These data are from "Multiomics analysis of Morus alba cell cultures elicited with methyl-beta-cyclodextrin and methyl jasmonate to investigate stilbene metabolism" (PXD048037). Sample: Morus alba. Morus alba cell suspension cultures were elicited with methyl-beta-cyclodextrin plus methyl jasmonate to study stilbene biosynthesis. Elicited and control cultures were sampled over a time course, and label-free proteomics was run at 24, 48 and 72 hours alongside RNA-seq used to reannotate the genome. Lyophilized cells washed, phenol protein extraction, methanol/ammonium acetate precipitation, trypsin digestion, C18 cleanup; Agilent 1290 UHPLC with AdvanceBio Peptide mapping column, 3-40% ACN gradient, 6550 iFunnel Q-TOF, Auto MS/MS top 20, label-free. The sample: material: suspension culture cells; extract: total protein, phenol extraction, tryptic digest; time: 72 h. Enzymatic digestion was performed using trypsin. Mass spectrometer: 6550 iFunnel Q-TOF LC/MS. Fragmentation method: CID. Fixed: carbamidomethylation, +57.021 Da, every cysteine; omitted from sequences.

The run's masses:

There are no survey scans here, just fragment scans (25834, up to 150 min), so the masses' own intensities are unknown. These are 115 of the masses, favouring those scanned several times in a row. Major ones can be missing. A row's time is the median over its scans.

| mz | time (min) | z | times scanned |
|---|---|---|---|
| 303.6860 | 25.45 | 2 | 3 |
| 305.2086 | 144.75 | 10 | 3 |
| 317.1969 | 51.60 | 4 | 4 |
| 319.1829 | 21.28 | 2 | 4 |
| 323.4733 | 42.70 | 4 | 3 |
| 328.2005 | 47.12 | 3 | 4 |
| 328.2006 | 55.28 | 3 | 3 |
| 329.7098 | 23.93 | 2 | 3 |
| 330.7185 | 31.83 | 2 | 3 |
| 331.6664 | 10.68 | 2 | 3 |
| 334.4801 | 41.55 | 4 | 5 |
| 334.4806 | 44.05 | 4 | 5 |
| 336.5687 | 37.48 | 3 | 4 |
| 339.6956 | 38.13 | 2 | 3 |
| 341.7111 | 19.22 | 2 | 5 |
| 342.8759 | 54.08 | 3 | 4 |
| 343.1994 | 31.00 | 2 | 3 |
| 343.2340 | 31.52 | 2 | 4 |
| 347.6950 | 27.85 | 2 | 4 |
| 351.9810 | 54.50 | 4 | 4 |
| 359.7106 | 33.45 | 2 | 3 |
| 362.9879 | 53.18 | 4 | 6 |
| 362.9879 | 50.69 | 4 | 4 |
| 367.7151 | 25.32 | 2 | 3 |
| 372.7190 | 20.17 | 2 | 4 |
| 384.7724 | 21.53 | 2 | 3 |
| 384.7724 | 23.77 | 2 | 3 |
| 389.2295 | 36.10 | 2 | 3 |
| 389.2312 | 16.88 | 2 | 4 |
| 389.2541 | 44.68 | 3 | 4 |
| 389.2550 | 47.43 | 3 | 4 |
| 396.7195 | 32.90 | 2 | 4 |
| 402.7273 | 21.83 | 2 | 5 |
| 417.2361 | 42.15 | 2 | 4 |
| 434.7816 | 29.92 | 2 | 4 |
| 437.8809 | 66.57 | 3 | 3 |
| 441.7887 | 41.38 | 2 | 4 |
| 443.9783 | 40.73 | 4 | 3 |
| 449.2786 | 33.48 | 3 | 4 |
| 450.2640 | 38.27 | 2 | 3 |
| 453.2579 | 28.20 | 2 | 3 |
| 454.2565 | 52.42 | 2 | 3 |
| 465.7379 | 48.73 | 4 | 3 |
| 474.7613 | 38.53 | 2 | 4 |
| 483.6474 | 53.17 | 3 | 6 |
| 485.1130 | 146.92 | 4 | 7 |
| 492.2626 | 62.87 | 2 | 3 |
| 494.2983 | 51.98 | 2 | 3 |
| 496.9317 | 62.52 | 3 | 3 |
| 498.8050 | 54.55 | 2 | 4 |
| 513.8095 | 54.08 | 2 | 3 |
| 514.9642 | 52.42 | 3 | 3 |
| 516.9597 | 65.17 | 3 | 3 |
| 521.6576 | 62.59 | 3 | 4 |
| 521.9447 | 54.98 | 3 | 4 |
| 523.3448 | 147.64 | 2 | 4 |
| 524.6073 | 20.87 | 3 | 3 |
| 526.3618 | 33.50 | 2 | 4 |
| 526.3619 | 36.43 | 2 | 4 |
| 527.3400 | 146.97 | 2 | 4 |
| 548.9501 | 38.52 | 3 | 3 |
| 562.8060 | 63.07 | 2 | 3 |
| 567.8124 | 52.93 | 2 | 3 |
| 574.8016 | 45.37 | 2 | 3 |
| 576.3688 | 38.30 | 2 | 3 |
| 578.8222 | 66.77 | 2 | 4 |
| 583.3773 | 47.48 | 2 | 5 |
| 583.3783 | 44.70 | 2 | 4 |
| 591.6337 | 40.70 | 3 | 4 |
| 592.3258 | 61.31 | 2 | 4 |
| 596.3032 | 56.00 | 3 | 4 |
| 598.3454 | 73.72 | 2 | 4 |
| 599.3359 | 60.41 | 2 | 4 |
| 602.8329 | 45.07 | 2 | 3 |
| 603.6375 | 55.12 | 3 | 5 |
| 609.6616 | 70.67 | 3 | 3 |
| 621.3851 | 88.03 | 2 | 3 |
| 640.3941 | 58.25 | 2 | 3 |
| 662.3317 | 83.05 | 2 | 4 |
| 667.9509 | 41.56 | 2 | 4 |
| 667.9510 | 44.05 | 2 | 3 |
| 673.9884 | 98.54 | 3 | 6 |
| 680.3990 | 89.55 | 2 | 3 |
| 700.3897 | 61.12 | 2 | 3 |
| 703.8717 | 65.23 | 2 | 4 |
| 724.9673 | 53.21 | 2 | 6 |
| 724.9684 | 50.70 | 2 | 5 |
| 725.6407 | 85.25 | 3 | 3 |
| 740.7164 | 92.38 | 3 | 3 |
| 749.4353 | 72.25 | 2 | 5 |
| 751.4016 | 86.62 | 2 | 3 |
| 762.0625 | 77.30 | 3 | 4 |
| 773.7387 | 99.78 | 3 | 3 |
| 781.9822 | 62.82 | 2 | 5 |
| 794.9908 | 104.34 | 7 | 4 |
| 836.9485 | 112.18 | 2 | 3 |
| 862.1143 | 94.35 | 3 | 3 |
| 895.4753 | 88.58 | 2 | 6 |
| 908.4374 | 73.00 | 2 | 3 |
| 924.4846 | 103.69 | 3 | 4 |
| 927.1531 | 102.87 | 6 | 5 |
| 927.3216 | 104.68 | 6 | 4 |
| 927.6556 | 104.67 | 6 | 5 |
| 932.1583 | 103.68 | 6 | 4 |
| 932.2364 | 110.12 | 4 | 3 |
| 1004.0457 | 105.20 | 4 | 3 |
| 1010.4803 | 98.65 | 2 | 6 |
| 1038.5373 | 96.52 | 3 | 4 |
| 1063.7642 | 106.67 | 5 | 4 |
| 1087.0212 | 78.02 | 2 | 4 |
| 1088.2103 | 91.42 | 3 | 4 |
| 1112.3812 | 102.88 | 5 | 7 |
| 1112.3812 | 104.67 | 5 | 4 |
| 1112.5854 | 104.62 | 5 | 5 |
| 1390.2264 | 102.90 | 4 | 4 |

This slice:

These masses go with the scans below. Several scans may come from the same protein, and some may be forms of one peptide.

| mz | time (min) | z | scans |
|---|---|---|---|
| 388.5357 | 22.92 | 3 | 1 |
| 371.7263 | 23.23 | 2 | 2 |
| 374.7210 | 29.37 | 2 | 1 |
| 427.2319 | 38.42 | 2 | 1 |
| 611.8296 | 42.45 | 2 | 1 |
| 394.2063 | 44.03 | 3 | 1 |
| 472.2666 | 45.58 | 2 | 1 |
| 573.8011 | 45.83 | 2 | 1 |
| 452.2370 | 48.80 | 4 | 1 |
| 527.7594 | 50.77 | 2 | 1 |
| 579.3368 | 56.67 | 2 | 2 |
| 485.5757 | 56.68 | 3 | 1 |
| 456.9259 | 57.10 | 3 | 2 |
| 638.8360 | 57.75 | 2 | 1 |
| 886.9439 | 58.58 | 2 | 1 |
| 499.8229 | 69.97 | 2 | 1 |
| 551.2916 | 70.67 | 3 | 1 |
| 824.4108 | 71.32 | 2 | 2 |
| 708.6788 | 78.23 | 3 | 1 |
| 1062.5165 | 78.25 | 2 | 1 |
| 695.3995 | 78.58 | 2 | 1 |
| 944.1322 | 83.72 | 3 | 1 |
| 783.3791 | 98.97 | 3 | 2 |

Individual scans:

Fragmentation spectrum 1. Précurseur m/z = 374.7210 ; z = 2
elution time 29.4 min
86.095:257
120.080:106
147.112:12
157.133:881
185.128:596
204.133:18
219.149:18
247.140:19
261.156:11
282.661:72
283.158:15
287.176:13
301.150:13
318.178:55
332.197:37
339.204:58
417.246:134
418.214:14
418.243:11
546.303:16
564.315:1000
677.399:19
Assignments: 86.10 -> L/I immonium, 120.08 -> F immonium, 147.11 -> y1, 157.13 -> a2, 185.13 -> b2, 261.16 -> y2, 282.66 -> y5²⁺, 301.15 -> y3-NH3, 318.18 -> y3, 339.20 -> y6²⁺, 564.32 -> y5, 677.40 -> y6
First choice: ALVFGNK, 0.60 / ALFVGNK, 0.35
Source protein: Uncharacterized protein (L484_001094, W9SIG4, Morus notabilis), if the peptide is right

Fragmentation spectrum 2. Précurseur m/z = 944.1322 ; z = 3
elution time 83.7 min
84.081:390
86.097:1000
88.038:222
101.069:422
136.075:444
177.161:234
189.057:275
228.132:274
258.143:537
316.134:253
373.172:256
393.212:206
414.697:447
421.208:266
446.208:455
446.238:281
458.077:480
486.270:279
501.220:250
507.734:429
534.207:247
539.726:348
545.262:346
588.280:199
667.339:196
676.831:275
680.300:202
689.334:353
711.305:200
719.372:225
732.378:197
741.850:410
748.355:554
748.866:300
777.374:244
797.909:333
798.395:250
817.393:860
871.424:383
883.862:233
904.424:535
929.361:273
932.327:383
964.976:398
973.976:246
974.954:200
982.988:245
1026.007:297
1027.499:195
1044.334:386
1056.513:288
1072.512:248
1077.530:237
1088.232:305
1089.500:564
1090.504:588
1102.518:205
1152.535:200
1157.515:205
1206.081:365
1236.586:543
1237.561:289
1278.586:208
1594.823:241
Assignments: 84.08 -> K-NH3 immonium, 86.10 -> L/I immonium, 88.04 -> D immonium, 101.07 -> Q immonium, 136.08 -> Y immonium, 258.14 -> b3, 393.21 -> a4, 421.21 -> b4, 446.24 -> int GQIF, 507.73 -> y10-H2O²⁺, 545.26 -> y11²⁺, 588.28 -> b6-H2O, 689.33 -> y6, 719.37 -> b7, 741.85 -> y14²⁺, 797.91 -> b14²⁺, 817.39 -> y8, 871.42 -> b15²⁺, 904.42 -> y9, 973.98 -> y18-H2O²⁺, 982.99 -> y18²⁺, 1027.50 -> b19-NH3²⁺, 1056.51 -> y19²⁺, 1089.50 -> y11, 1090.50 -> y11 13C, 1236.59 -> y12, 1278.59 -> y23-NH3²⁺, 1594.82 -> b14
First choice: SGLYGQIFRPDNFVFGQSGAGNNWAK, 0.90
Source protein: Tubulin beta chain (L484_023628, W9RGU1, Morus notabilis)

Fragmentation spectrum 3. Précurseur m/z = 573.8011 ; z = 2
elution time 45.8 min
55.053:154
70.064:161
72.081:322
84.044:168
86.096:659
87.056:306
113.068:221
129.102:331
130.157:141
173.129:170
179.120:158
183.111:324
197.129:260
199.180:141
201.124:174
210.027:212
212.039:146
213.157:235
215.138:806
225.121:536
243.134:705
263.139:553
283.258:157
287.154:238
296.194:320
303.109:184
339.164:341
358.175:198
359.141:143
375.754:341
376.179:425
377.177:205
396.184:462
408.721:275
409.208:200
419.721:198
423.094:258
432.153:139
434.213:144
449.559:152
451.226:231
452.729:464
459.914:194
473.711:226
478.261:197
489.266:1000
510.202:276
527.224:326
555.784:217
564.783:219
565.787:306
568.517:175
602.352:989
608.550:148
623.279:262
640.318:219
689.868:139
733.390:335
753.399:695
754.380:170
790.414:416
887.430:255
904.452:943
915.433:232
Assignments: 84.04 -> E-H2O immonium, 86.10 -> L/I immonium, 87.06 -> N immonium, 129.10 -> y1-H2O, 215.14 -> a2, 225.12 -> b2-H2O, 243.13 -> b2, 303.11 -> int NGM, 339.16 -> b3-H2O, 358.18 -> y3-H2O, 376.18 -> y3, 396.18 -> b4-H2O, 452.73 -> y8²⁺, 489.27 -> y4, 527.22 -> b5-H2O, 564.78 -> p-H2O²⁺, 602.35 -> y5, 640.32 -> b6-H2O, 733.39 -> y6, 753.40 -> b7-H2O, 754.38 -> b7-NH3, 790.41 -> y7, 887.43 -> y8-NH3, 904.45 -> y8
First choice: ELNGMLLNDK, 0.60 / ELNGMLINDK, 0.30
Source protein: Polyadenylate-binding protein (L484_027495, W9RY32, Morus notabilis)

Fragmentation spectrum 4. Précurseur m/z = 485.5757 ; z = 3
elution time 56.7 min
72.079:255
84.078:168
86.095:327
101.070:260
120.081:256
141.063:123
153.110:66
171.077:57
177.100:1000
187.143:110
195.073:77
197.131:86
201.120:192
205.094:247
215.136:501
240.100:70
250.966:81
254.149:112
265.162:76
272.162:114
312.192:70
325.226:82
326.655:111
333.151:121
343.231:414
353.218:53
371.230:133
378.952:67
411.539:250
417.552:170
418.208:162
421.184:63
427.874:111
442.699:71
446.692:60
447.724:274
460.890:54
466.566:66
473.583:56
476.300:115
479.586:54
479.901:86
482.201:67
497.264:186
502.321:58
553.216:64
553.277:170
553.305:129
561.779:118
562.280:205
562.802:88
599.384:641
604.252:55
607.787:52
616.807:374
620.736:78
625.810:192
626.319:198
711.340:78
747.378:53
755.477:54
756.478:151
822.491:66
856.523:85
Assignments: 72.08 -> V immonium, 101.07 -> Q immonium, 120.08 -> F immonium, 177.10 -> a2, 205.09 -> b2, 333.15 -> b3, 442.70 -> b8-H2O²⁺, 447.72 -> y8²⁺, 466.57 -> y12³⁺, 479.90 -> p-NH3³⁺, 497.26 -> y9²⁺, 553.28 -> y10-NH3²⁺, 553.31 -> y5, 561.78 -> y10²⁺, 616.81 -> y11-H2O²⁺, 625.81 -> y11²⁺, 747.38 -> y7
First choice: GFQEVFGHGFTTK, 0.99
Source protein: Uncharacterized protein (L484_001701, W9R7K2, Morus notabilis)

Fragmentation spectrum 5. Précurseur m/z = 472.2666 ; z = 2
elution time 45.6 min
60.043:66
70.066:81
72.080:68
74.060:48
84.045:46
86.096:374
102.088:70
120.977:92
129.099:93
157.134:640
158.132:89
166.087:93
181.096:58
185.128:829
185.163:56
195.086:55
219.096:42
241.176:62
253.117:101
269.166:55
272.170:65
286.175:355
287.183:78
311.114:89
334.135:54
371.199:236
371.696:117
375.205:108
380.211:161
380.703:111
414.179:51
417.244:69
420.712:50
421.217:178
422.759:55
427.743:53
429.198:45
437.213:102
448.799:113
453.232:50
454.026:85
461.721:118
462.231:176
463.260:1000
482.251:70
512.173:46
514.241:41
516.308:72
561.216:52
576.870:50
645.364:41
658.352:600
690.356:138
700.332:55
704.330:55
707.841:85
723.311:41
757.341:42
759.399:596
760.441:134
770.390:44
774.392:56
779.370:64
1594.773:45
Assignments: 70.07 -> P immonium, 72.08 -> V immonium, 74.06 -> T immonium, 84.05 -> E-H2O immonium, 86.10 -> L/I immonium, 157.13 -> a2, 185.13 -> b2, 286.18 -> b3, 371.20 -> y6-H2O²⁺, 427.74 -> y7-H2O²⁺, 462.23 -> y3, 463.26 -> p-H2O²⁺, 658.35 -> y5, 759.40 -> y6
First choice: ALTPVWEK, 0.65
Source protein: protein disulfide-isomerase (L484_009835, W9SCL0, Morus notabilis), if the peptide is right

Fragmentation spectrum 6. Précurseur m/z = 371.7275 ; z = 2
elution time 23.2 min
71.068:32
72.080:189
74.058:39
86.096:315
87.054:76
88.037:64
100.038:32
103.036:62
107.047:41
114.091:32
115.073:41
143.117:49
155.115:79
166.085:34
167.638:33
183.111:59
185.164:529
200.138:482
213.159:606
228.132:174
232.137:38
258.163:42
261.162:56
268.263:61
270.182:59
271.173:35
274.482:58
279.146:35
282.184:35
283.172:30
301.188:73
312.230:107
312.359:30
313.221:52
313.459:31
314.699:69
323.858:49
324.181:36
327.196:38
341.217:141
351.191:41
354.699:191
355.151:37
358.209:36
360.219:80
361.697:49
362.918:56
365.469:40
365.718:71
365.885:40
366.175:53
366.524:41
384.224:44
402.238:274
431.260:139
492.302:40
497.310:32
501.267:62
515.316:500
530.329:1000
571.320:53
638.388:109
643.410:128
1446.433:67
Assignments: 86.10 -> L/I immonium, 87.05 -> a1, 200.14 -> a2, 228.13 -> b2, 258.16 -> y5²⁺, 283.17 -> y3-H2O, 301.19 -> y3, 313.22 -> a3, 314.70 -> y6²⁺, 341.22 -> b3, 384.22 -> y4-H2O, 402.24 -> y4, 497.31 -> y5-H2O, 515.32 -> y5
First choice: NLITPGK, 0.85
Source protein: Cysteine synthase (L484_012393, W9QLN4, Morus notabilis)

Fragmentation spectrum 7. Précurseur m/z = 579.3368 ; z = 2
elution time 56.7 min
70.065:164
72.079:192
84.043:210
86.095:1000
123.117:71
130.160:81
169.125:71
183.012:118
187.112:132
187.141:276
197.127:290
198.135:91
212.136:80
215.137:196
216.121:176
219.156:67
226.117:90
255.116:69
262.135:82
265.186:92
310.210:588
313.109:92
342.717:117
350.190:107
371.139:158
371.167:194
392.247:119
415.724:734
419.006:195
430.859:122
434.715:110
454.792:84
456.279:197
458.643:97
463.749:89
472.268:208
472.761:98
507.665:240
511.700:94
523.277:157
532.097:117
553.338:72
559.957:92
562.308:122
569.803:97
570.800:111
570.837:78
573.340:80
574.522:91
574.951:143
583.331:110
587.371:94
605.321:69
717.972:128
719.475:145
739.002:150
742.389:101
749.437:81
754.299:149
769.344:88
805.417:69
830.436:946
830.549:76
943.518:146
Assignments: 70.07 -> P immonium, 84.04 -> E-H2O immonium, 86.10 -> L/I immonium, 187.14 -> a2, 197.13 -> b2-H2O, 215.14 -> b2, 226.12 -> int PQ, 310.21 -> b3-H2O, 415.72 -> y7²⁺, 463.75 -> y8-NH3²⁺, 472.27 -> y8²⁺, 553.34 -> b5, 605.32 -> y5, 830.44 -> y7, 943.52 -> y8
First choice: LTLPQLTSER, 0.70
Source protein: Ribosome-recycling factor, chloroplastic (L484_025073, W9QT72, Morus notabilis), if the peptide is right

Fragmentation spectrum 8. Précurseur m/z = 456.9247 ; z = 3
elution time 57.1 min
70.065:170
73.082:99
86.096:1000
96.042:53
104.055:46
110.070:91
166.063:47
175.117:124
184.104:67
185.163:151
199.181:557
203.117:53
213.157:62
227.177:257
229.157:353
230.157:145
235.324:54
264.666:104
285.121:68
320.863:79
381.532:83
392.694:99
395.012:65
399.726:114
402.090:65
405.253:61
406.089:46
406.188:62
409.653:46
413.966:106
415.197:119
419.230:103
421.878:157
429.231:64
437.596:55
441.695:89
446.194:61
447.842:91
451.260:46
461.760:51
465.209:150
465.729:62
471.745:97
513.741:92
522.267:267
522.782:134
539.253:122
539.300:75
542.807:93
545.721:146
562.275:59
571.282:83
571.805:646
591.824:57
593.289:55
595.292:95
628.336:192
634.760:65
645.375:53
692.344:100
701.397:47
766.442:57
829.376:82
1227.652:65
Assignments: 70.07 -> P immonium, 86.10 -> L/I immonium, 110.07 -> H immonium, 175.12 -> y1, 199.18 -> a2, 227.18 -> b2, 406.19 -> y7-H2O²⁺, 415.20 -> y7²⁺, 419.23 -> y11³⁺, 471.75 -> y8²⁺, 522.27 -> y9²⁺, 571.81 -> y10²⁺, 595.29 -> y5, 628.34 -> y11²⁺, 692.34 -> y6
First choice: LIVTIHPSFGER, 0.99
Source protein: Cysteine synthase (L484_012393, W9QLN4, Morus notabilis)

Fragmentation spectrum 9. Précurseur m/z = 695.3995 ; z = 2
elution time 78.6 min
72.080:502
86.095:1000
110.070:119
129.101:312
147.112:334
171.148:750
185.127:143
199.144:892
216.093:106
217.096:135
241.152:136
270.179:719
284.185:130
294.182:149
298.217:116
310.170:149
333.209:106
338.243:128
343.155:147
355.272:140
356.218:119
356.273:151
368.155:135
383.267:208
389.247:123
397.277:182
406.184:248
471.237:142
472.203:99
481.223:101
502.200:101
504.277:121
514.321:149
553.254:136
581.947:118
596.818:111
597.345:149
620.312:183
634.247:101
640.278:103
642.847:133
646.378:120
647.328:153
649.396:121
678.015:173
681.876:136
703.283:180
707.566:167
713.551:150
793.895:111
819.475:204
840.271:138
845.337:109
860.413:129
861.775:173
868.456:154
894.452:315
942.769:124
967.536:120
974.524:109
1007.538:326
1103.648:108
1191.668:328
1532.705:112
Assignments: 72.08 -> V immonium, 86.10 -> L/I immonium, 129.10 -> y1-H2O, 147.11 -> y1, 171.15 -> a2, 185.13 -> int AI, 199.14 -> b2, 270.18 -> b3, 310.17 -> y2, 355.27 -> a4, 356.22 -> int IEI, 383.27 -> b4, 397.28 -> int VAIL, 472.20 -> int NDIE, 504.28 -> y8²⁺, 894.45 -> y7, 967.54 -> b9, 1007.54 -> y8, 1191.67 -> y10
First choice: VVAILNDIEIYK, 0.90
Source protein: sulfate adenylyltransferase (L484_013341, W9RXT4, Morus notabilis)

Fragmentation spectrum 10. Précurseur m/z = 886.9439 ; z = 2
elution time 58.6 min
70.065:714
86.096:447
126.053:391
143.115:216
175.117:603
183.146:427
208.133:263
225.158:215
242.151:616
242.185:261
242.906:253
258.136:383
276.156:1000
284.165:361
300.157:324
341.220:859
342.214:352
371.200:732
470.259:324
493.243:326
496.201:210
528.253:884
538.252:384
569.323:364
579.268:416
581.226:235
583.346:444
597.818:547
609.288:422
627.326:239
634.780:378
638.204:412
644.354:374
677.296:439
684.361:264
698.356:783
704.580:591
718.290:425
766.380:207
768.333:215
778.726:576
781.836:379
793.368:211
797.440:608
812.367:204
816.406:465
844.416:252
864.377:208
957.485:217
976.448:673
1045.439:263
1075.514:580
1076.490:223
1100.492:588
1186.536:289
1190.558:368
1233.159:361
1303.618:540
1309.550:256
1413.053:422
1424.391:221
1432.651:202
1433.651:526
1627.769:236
Assignments: 70.07 -> P immonium, 86.10 -> L/I immonium, 143.12 -> a2, 242.15 -> b3, 276.16 -> y2, 300.16 -> int AVE, 341.22 -> b4, 470.26 -> b5, 538.25 -> y10²⁺, 569.32 -> y5-H2O, 583.35 -> b6, 627.33 -> y6-NH3, 644.35 -> y6, 766.38 -> y14²⁺, 793.37 -> y15-NH3²⁺, 797.44 -> b8, 816.41 -> y8, 957.49 -> b9, 976.45 -> y9, 1075.51 -> y10, 1186.54 -> b12, 1190.56 -> y11, 1303.62 -> y12, 1432.65 -> y13
First choice: AVAVELDVCGDGPTIEK, 0.99
Source protein: 3-oxoacyl-[acyl-carrier-protein] reductase FabG (L484_014679, W9SM73, Morus notabilis)

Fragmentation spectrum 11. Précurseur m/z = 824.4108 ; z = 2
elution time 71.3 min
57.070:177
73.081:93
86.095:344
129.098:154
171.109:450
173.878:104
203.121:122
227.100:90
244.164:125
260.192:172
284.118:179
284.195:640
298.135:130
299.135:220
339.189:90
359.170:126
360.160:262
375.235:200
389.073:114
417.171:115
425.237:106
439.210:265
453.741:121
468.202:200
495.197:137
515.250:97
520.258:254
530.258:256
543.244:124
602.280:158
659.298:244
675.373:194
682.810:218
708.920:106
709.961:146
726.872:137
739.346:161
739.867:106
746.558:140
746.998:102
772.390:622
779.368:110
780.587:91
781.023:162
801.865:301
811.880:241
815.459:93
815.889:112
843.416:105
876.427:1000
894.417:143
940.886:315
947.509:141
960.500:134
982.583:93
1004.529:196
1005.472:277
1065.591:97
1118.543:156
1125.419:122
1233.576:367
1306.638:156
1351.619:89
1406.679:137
Assignments: 86.10 -> L/I immonium, 284.20 -> b3, 360.16 -> int LMD, 375.24 -> y3, 530.26 -> b5, 682.81 -> y12²⁺, 739.35 -> y13²⁺, 772.39 -> b7, 779.37 -> y7, 815.89 -> p-NH3²⁺, 876.43 -> y8, 1005.47 -> y9, 1118.54 -> y10, 1233.58 -> y11
First choice: AVLMDLEPGTMDSIR, 0.65 / AVLMDLEPGTMDSLR, 0.35
Source protein: Tubulin beta chain (L484_023628, W9RGU1, Morus notabilis)

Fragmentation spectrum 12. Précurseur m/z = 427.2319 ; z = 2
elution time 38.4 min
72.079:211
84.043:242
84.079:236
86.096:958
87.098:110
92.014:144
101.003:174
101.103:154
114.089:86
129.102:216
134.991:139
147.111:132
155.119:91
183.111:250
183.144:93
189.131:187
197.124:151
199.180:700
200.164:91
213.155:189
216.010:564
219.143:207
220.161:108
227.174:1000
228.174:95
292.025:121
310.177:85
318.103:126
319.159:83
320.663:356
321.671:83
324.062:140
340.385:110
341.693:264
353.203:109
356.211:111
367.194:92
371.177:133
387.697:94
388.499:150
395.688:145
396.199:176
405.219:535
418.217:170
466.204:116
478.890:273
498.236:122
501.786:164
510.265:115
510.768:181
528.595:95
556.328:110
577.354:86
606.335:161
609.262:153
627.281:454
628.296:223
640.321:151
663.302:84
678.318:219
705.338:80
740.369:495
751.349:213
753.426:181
Assignments: 84.04 -> E-H2O immonium, 86.10 -> L/I immonium, 87.10 -> L/I immonium 13C, 129.10 -> y1-H2O, 147.11 -> y1, 199.18 -> a2, 227.17 -> b2, 228.17 -> b2 13C, 310.18 -> y2, 356.21 -> b3, 367.19 -> y3, 418.22 -> p-H2O²⁺, 498.24 -> y4, 609.26 -> y5-H2O, 627.28 -> y5, 740.37 -> y6
First choice: LLEMGYK, 0.90
Source protein: sulfate adenylyltransferase (L484_013341, W9RXT4, Morus notabilis)

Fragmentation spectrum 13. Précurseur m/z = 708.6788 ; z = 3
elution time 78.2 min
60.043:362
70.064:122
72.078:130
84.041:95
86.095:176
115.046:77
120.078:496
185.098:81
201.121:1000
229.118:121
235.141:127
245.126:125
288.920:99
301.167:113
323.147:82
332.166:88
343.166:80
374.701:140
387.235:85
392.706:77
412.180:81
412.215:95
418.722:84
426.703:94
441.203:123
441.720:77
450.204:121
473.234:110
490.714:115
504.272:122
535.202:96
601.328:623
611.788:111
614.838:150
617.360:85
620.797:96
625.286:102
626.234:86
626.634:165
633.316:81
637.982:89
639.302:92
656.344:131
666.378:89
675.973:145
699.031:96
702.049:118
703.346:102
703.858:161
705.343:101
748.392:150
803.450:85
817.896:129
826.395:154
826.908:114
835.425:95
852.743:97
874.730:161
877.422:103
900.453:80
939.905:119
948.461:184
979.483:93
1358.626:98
Assignments: 60.04 -> S immonium, 70.06 -> P immonium, 86.10 -> L/I immonium, 120.08 -> F immonium, 201.12 -> a2, 229.12 -> b2, 245.13 -> y2-NH3, 301.17 -> y5²⁺, 374.70 -> y6²⁺, 412.22 -> int PNSL, 473.23 -> b4, 504.27 -> y4, 601.33 -> y5, 611.79 -> y12-H2O²⁺, 620.80 -> y12²⁺, 748.39 -> y6, 817.90 -> y16-NH3²⁺, 826.40 -> y16²⁺, 835.43 -> y7, 948.46 -> y18²⁺, 979.48 -> y9, 1358.63 -> b14-H2O
First choice: DIPFPNSLSSSGSSFPELSR, 0.90
Source protein: SHSP domain-containing protein (L484_006034, W9QP55, Morus notabilis)

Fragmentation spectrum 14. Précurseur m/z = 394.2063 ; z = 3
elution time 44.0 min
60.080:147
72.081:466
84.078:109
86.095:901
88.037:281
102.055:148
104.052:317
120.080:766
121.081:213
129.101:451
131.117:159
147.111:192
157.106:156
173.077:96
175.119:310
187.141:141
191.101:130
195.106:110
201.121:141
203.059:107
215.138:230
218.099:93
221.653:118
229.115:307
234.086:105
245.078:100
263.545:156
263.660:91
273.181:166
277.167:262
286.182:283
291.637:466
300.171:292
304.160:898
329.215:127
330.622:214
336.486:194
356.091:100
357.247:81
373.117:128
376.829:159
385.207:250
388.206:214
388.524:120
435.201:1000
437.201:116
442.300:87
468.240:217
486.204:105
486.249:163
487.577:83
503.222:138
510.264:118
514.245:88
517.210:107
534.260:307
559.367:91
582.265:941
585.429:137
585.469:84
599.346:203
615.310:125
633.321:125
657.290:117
Assignments: 86.10 -> L/I immonium, 88.04 -> D immonium, 102.06 -> E immonium, 104.05 -> M immonium, 120.08 -> F immonium, 121.08 -> F immonium 13C, 157.11 -> y1-H2O, 175.12 -> y1, 201.12 -> int DI-CO, 229.12 -> int DI, 291.64 -> y4²⁺, 300.17 -> b5²⁺, 304.16 -> y2, 329.22 -> a3, 388.21 -> p-H2O³⁺, 388.52 -> p-NH3³⁺, 435.20 -> y3, 534.26 -> y8²⁺, 582.27 -> y4, 599.35 -> b5
First choice: LKDIEFMER, 0.95
Source protein: Obg-like ATPase 1 (L484_025998, W9R7J9, Morus notabilis)

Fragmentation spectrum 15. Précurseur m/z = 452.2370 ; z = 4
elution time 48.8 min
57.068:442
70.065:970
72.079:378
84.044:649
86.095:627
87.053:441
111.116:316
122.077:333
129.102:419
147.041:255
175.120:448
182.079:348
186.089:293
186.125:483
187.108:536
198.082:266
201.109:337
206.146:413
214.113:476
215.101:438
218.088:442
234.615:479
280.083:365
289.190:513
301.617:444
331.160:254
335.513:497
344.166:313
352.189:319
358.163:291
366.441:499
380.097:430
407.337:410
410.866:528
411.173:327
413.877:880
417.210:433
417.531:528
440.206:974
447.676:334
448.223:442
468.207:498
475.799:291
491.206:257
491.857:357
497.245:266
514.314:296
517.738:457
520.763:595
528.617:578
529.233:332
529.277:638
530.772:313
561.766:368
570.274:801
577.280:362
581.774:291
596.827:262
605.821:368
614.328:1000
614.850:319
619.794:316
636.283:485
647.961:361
Assignments: 84.04 -> Q-NH3 immonium, 86.10 -> L/I immonium, 87.05 -> N immonium, 175.12 -> y1, 517.74 -> b11²⁺, 520.76 -> y9-NH3²⁺, 529.28 -> y9²⁺, 605.82 -> y11-NH3²⁺, 614.33 -> y11²⁺, 636.28 -> b7
First choice: GAHQGQGLGNNFLSHIR, 0.90
Source protein: Obg-like ATPase 1 (L484_025998, W9R7J9, Morus notabilis)

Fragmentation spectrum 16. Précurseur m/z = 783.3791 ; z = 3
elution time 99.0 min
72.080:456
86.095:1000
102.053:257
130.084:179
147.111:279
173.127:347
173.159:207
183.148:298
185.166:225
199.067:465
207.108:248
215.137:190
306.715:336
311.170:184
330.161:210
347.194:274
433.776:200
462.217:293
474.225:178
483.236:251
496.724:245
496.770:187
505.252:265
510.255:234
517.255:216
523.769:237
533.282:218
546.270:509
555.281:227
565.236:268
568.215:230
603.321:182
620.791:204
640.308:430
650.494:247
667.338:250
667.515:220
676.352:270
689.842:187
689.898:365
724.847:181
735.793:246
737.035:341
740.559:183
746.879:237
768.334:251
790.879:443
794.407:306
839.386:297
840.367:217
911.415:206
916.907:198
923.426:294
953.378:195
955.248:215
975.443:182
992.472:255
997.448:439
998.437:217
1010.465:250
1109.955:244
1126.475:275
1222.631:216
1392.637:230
Assignments: 72.08 -> V immonium, 86.10 -> L/I immonium, 102.05 -> a1, 130.08 -> y1-NH3, 147.11 -> y1, 330.16 -> y3-NH3, 347.19 -> y3, 510.26 -> y4, 546.27 -> b10-H2O²⁺, 555.28 -> b10²⁺, 667.34 -> b12-H2O²⁺, 676.35 -> b12²⁺, 768.33 -> y6, 790.88 -> b15²⁺, 794.41 -> b7, 839.39 -> y7, 992.47 -> b9-H2O, 997.45 -> y9, 1010.47 -> b9, 1126.48 -> y10, 1222.63 -> b11
First choice: EHDLSLVESVLESAAEEYAEK, 0.99
Source protein: V-type proton ATPase subunit E (L484_012086, W9RQ18, Morus notabilis)

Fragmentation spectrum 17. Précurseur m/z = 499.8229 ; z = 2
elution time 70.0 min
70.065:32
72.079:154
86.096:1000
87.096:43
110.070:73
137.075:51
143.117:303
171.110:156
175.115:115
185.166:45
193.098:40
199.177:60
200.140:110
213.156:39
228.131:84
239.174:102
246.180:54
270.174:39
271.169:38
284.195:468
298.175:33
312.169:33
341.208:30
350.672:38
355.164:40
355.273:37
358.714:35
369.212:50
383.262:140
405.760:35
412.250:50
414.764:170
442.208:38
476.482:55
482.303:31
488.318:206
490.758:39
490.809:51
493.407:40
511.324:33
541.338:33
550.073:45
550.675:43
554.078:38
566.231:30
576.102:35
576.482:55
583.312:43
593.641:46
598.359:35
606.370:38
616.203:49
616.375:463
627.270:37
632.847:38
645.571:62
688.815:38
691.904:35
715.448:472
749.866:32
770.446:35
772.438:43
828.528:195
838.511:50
Assignments: 72.08 -> V immonium, 86.10 -> L/I immonium, 143.12 -> a2, 171.11 -> b2, 200.14 -> int VQ-CO, 228.13 -> int VQ, 284.20 -> b3, 383.26 -> b4, 405.76 -> y7-H2O²⁺, 414.76 -> y7²⁺, 488.32 -> y4, 490.81 -> p-H2O²⁺, 511.32 -> b5, 598.36 -> b6, 616.38 -> y5, 715.45 -> y6, 828.53 -> y7
First choice: GLIVQSLLR, 0.99
Source protein: V-type proton ATPase subunit E (L484_012086, W9RQ18, Morus notabilis)

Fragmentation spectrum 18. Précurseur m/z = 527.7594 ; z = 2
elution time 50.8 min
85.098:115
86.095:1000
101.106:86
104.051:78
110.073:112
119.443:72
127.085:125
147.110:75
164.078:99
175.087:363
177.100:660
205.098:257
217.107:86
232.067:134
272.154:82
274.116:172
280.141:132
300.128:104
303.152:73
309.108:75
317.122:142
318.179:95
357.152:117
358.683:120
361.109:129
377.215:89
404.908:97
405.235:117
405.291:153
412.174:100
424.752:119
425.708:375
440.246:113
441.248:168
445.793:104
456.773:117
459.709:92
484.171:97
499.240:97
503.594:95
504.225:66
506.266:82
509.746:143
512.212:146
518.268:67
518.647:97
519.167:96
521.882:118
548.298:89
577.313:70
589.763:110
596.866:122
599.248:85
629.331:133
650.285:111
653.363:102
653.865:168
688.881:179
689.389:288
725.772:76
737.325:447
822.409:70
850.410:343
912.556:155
Assignments: 86.10 -> L/I immonium, 101.11 -> K immonium, 104.05 -> M immonium, 147.11 -> y1, 177.10 -> a2, 205.10 -> b2, 318.18 -> b3, 377.22 -> y3, 425.71 -> y7²⁺, 499.24 -> y8²⁺, 506.27 -> y4, 577.31 -> y5, 737.33 -> y6, 850.41 -> y7
First choice: GFICAEVMK, 0.99
Source protein: Obg-like ATPase 1 (L484_025998, W9R7J9, Morus notabilis)

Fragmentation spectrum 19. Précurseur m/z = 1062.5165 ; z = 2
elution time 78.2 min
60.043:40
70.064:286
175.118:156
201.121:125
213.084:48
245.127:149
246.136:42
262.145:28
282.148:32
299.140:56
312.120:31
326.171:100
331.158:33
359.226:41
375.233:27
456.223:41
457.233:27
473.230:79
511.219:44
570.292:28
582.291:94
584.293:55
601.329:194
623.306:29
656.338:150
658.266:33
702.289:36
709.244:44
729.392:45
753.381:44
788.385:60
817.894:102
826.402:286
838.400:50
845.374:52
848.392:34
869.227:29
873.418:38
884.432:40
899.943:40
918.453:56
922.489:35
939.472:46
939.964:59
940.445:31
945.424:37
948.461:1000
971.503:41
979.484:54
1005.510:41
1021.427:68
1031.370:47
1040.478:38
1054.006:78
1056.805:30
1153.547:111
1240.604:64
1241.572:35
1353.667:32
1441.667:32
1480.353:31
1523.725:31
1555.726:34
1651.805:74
Same neutral mass as scan 13, at another charge and at about the same time. Shared peaks include scan 13's y5, y9, y16²⁺ and y18²⁺.
Assignments: 60.04 -> S immonium, 70.06 -> P immonium, 175.12 -> y1, 201.12 -> a2, 245.13 -> y2-NH3, 326.17 -> b3, 375.23 -> y3, 456.22 -> int PFPN, 570.29 -> b5, 601.33 -> y5, 656.34 -> int PFPNSL, 817.89 -> y16-NH3²⁺, 826.40 -> y16²⁺, 899.94 -> y17²⁺, 948.46 -> y18²⁺, 979.48 -> y9, 1054.01 -> p-NH3²⁺, 1153.55 -> y11, 1353.67 -> y13, 1523.73 -> b15, 1651.81 -> y16
First choice: DIPFPNSLSSSGSSFPELSR, 0.99
Source protein: SHSP domain-containing protein (L484_006034, W9QP55, Morus notabilis)

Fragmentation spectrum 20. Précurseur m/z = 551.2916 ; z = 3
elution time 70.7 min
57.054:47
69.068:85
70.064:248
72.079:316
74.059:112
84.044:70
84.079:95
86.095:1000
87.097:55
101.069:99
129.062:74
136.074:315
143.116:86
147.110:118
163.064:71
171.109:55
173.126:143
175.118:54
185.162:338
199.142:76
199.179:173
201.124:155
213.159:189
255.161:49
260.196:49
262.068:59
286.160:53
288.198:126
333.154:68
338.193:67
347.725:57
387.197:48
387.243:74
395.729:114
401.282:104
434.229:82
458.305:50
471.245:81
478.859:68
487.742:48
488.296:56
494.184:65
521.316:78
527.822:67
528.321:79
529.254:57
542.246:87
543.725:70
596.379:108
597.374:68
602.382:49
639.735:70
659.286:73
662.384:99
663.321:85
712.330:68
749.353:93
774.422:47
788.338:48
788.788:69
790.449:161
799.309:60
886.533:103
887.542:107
Assignments: 70.06 -> P immonium, 74.06 -> y1²⁺, 84.04 -> E-H2O immonium, 84.08 -> K-NH3 immonium, 86.10 -> L/I immonium, 87.10 -> L/I immonium 13C, 136.07 -> Y immonium, 147.11 -> y1, 173.13 -> a2, 201.12 -> b2, 260.20 -> y2, 333.15 -> int QGF, 395.73 -> y7²⁺, 458.31 -> y4, 529.25 -> b5, 662.38 -> y6, 749.35 -> b7, 774.42 -> y14-NH3²⁺, 790.45 -> y7
First choice: SLAQEYGIQGFPTIK, 0.90
Source protein: protein disulfide-isomerase (L484_009835, W9SCL0, Morus notabilis)

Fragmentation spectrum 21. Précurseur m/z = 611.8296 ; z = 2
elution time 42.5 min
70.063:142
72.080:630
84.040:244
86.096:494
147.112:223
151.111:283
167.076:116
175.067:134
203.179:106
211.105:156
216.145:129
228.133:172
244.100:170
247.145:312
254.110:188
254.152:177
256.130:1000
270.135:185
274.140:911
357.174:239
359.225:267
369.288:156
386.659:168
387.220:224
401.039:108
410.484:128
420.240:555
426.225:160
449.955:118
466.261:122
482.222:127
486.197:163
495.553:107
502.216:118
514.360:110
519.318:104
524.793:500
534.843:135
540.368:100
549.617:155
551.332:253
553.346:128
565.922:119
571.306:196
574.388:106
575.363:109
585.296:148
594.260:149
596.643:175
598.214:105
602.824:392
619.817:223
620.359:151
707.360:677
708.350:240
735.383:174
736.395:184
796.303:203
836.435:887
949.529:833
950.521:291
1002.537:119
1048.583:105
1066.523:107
Assignments: 72.08 -> V immonium, 86.10 -> L/I immonium, 147.11 -> y1, 256.13 -> b3-H2O, 274.14 -> b3, 359.23 -> a4, 387.22 -> b4, 420.24 -> y4, 466.26 -> y9-H2O²⁺, 519.32 -> y5, 524.79 -> y10²⁺, 585.30 -> b6-H2O, 602.82 -> p-H2O²⁺, 620.36 -> y6, 735.38 -> y7, 836.44 -> y8, 949.53 -> y9, 1048.58 -> y10
First choice: SSVLTDTVSSVK, 0.99
Source protein: Phospholipase-like protein (L484_008367, W9SLU2, Morus notabilis)

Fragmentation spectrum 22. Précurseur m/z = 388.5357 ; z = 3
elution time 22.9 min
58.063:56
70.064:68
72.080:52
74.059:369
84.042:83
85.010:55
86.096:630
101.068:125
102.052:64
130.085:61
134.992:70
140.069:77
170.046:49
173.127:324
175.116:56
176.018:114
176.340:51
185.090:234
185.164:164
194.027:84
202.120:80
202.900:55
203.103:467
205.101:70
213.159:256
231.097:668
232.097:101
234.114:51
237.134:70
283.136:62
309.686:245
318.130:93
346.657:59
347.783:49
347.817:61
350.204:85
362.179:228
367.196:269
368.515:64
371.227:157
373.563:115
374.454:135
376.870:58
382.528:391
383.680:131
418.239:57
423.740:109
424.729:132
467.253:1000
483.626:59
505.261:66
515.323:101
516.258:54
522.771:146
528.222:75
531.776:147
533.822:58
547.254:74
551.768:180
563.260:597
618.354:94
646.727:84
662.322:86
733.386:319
Assignments: none made
First choice: unidentified

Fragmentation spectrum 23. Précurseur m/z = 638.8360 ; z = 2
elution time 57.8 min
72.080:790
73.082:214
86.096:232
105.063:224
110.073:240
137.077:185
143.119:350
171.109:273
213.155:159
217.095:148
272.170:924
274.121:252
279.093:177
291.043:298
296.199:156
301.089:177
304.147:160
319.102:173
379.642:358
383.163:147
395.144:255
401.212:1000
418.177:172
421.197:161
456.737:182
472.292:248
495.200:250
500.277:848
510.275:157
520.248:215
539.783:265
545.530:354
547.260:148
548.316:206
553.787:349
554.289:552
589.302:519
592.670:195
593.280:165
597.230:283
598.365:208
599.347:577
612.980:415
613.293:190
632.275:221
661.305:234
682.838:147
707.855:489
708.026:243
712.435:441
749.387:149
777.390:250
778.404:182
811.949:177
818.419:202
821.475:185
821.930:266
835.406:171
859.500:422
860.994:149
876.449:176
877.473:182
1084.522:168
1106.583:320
Assignments: 72.08 -> V immonium, 86.10 -> L/I immonium, 143.12 -> a2, 171.11 -> b2, 272.17 -> y2, 401.21 -> y3, 418.18 -> b4, 500.28 -> y4, 510.28 -> y8²⁺, 553.79 -> y9²⁺, 589.30 -> y10²⁺, 599.35 -> y5, 712.44 -> y6, 777.39 -> b7, 859.50 -> y7, 876.45 -> b8, 1084.52 -> b10-H2O, 1106.58 -> y9
First choice: VASCFLVVEPR, 0.90
Source protein: Ankyrin repeat domain-containing protein (L484_026610, W9SCJ5, Morus notabilis)

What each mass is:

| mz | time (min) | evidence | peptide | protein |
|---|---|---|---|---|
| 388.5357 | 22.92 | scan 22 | unknown | - |
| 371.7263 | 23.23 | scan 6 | NLITPGK | Cysteine synthase (W9QLN4) |
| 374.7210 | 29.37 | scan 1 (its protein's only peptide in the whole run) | ALVFGNK (uncertain) | Uncharacterized protein (W9SIG4), if the peptide is right (rests on one peptide) |
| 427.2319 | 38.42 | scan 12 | LLEMGYK | sulfate adenylyltransferase (W9RXT4) |
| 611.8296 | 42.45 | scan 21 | SSVLTDTVSSVK | Phospholipase-like protein (W9SLU2) |
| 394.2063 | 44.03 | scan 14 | LKDIEFMER | Obg-like ATPase 1 (W9R7J9) |
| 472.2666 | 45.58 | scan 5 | ALTPVWEK (uncertain) | protein disulfide-isomerase (W9SCL0), if the peptide is right |
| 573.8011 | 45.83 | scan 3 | ELNGMLLNDK (I or L uncertain) | Polyadenylate-binding protein (W9RY32) |
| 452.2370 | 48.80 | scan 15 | GAHQGQGLGNNFLSHIR | Obg-like ATPase 1 (W9R7J9) |
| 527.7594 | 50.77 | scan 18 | GFICAEVMK | Obg-like ATPase 1 (W9R7J9) |
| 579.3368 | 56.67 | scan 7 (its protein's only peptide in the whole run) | LTLPQLTSER (uncertain) | Ribosome-recycling factor, chloroplastic (W9QT72), if the peptide is right (rests on one peptide) |
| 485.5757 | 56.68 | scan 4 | GFQEVFGHGFTTK | Uncharacterized protein (W9R7K2) |
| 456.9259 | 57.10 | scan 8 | LIVTIHPSFGER | Cysteine synthase (W9QLN4) |
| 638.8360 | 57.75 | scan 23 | VASCFLVVEPR | Ankyrin repeat domain-containing protein (W9SCJ5) |
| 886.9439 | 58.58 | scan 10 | AVAVELDVCGDGPTIEK | 3-oxoacyl-[acyl-carrier-protein] reductase FabG (W9SM73) |
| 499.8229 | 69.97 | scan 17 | GLIVQSLLR | V-type proton ATPase subunit E (W9RQ18) |
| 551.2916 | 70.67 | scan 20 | SLAQEYGIQGFPTIK | protein disulfide-isomerase (W9SCL0) |
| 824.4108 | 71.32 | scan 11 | AVLMDLEPGTMDSIR (I or L uncertain) | Tubulin beta chain (W9RGU1) |
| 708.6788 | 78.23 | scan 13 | DIPFPNSLSSSGSSFPELSR | SHSP domain-containing protein (W9QP55) |
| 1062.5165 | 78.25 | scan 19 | DIPFPNSLSSSGSSFPELSR | SHSP domain-containing protein (W9QP55) |
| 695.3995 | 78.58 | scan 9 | VVAILNDIEIYK | sulfate adenylyltransferase (W9RXT4) |
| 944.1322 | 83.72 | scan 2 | SGLYGQIFRPDNFVFGQSGAGNNWAK | Tubulin beta chain (W9RGU1) |
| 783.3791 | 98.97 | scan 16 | EHDLSLVESVLESAAEEYAEK | V-type proton ATPase subunit E (W9RQ18) |

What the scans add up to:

- Scans 2 and 11: 2 peptides of Tubulin beta chain (L484_023628, W9RGU1, Morus notabilis). These scans cover residues 63-103 of its 447 residues.
- Scans 6 and 8: 2 peptides of Cysteine synthase (L484_012393, W9QLN4, Morus notabilis). These scans cover residues 112-118 and 338-349 of its 372 residues.
- Scans 9 and 12: 2 peptides of sulfate adenylyltransferase (L484_013341, W9RXT4, Morus notabilis). These scans cover residues 163-174 and 269-275 of its 539 residues.
- Scans 14, 15 and 18: 3 peptides of Obg-like ATPase 1 (L484_025998, W9R7J9, Morus notabilis). These scans cover residues 101-117, 156-164 and 340-348 of its 394 residues.
- Scans 16 and 17: 2 peptides of V-type proton ATPase subunit E (L484_012086, W9RQ18, Morus notabilis). These scans cover residues 116-124 and 136-156 of its 230 residues.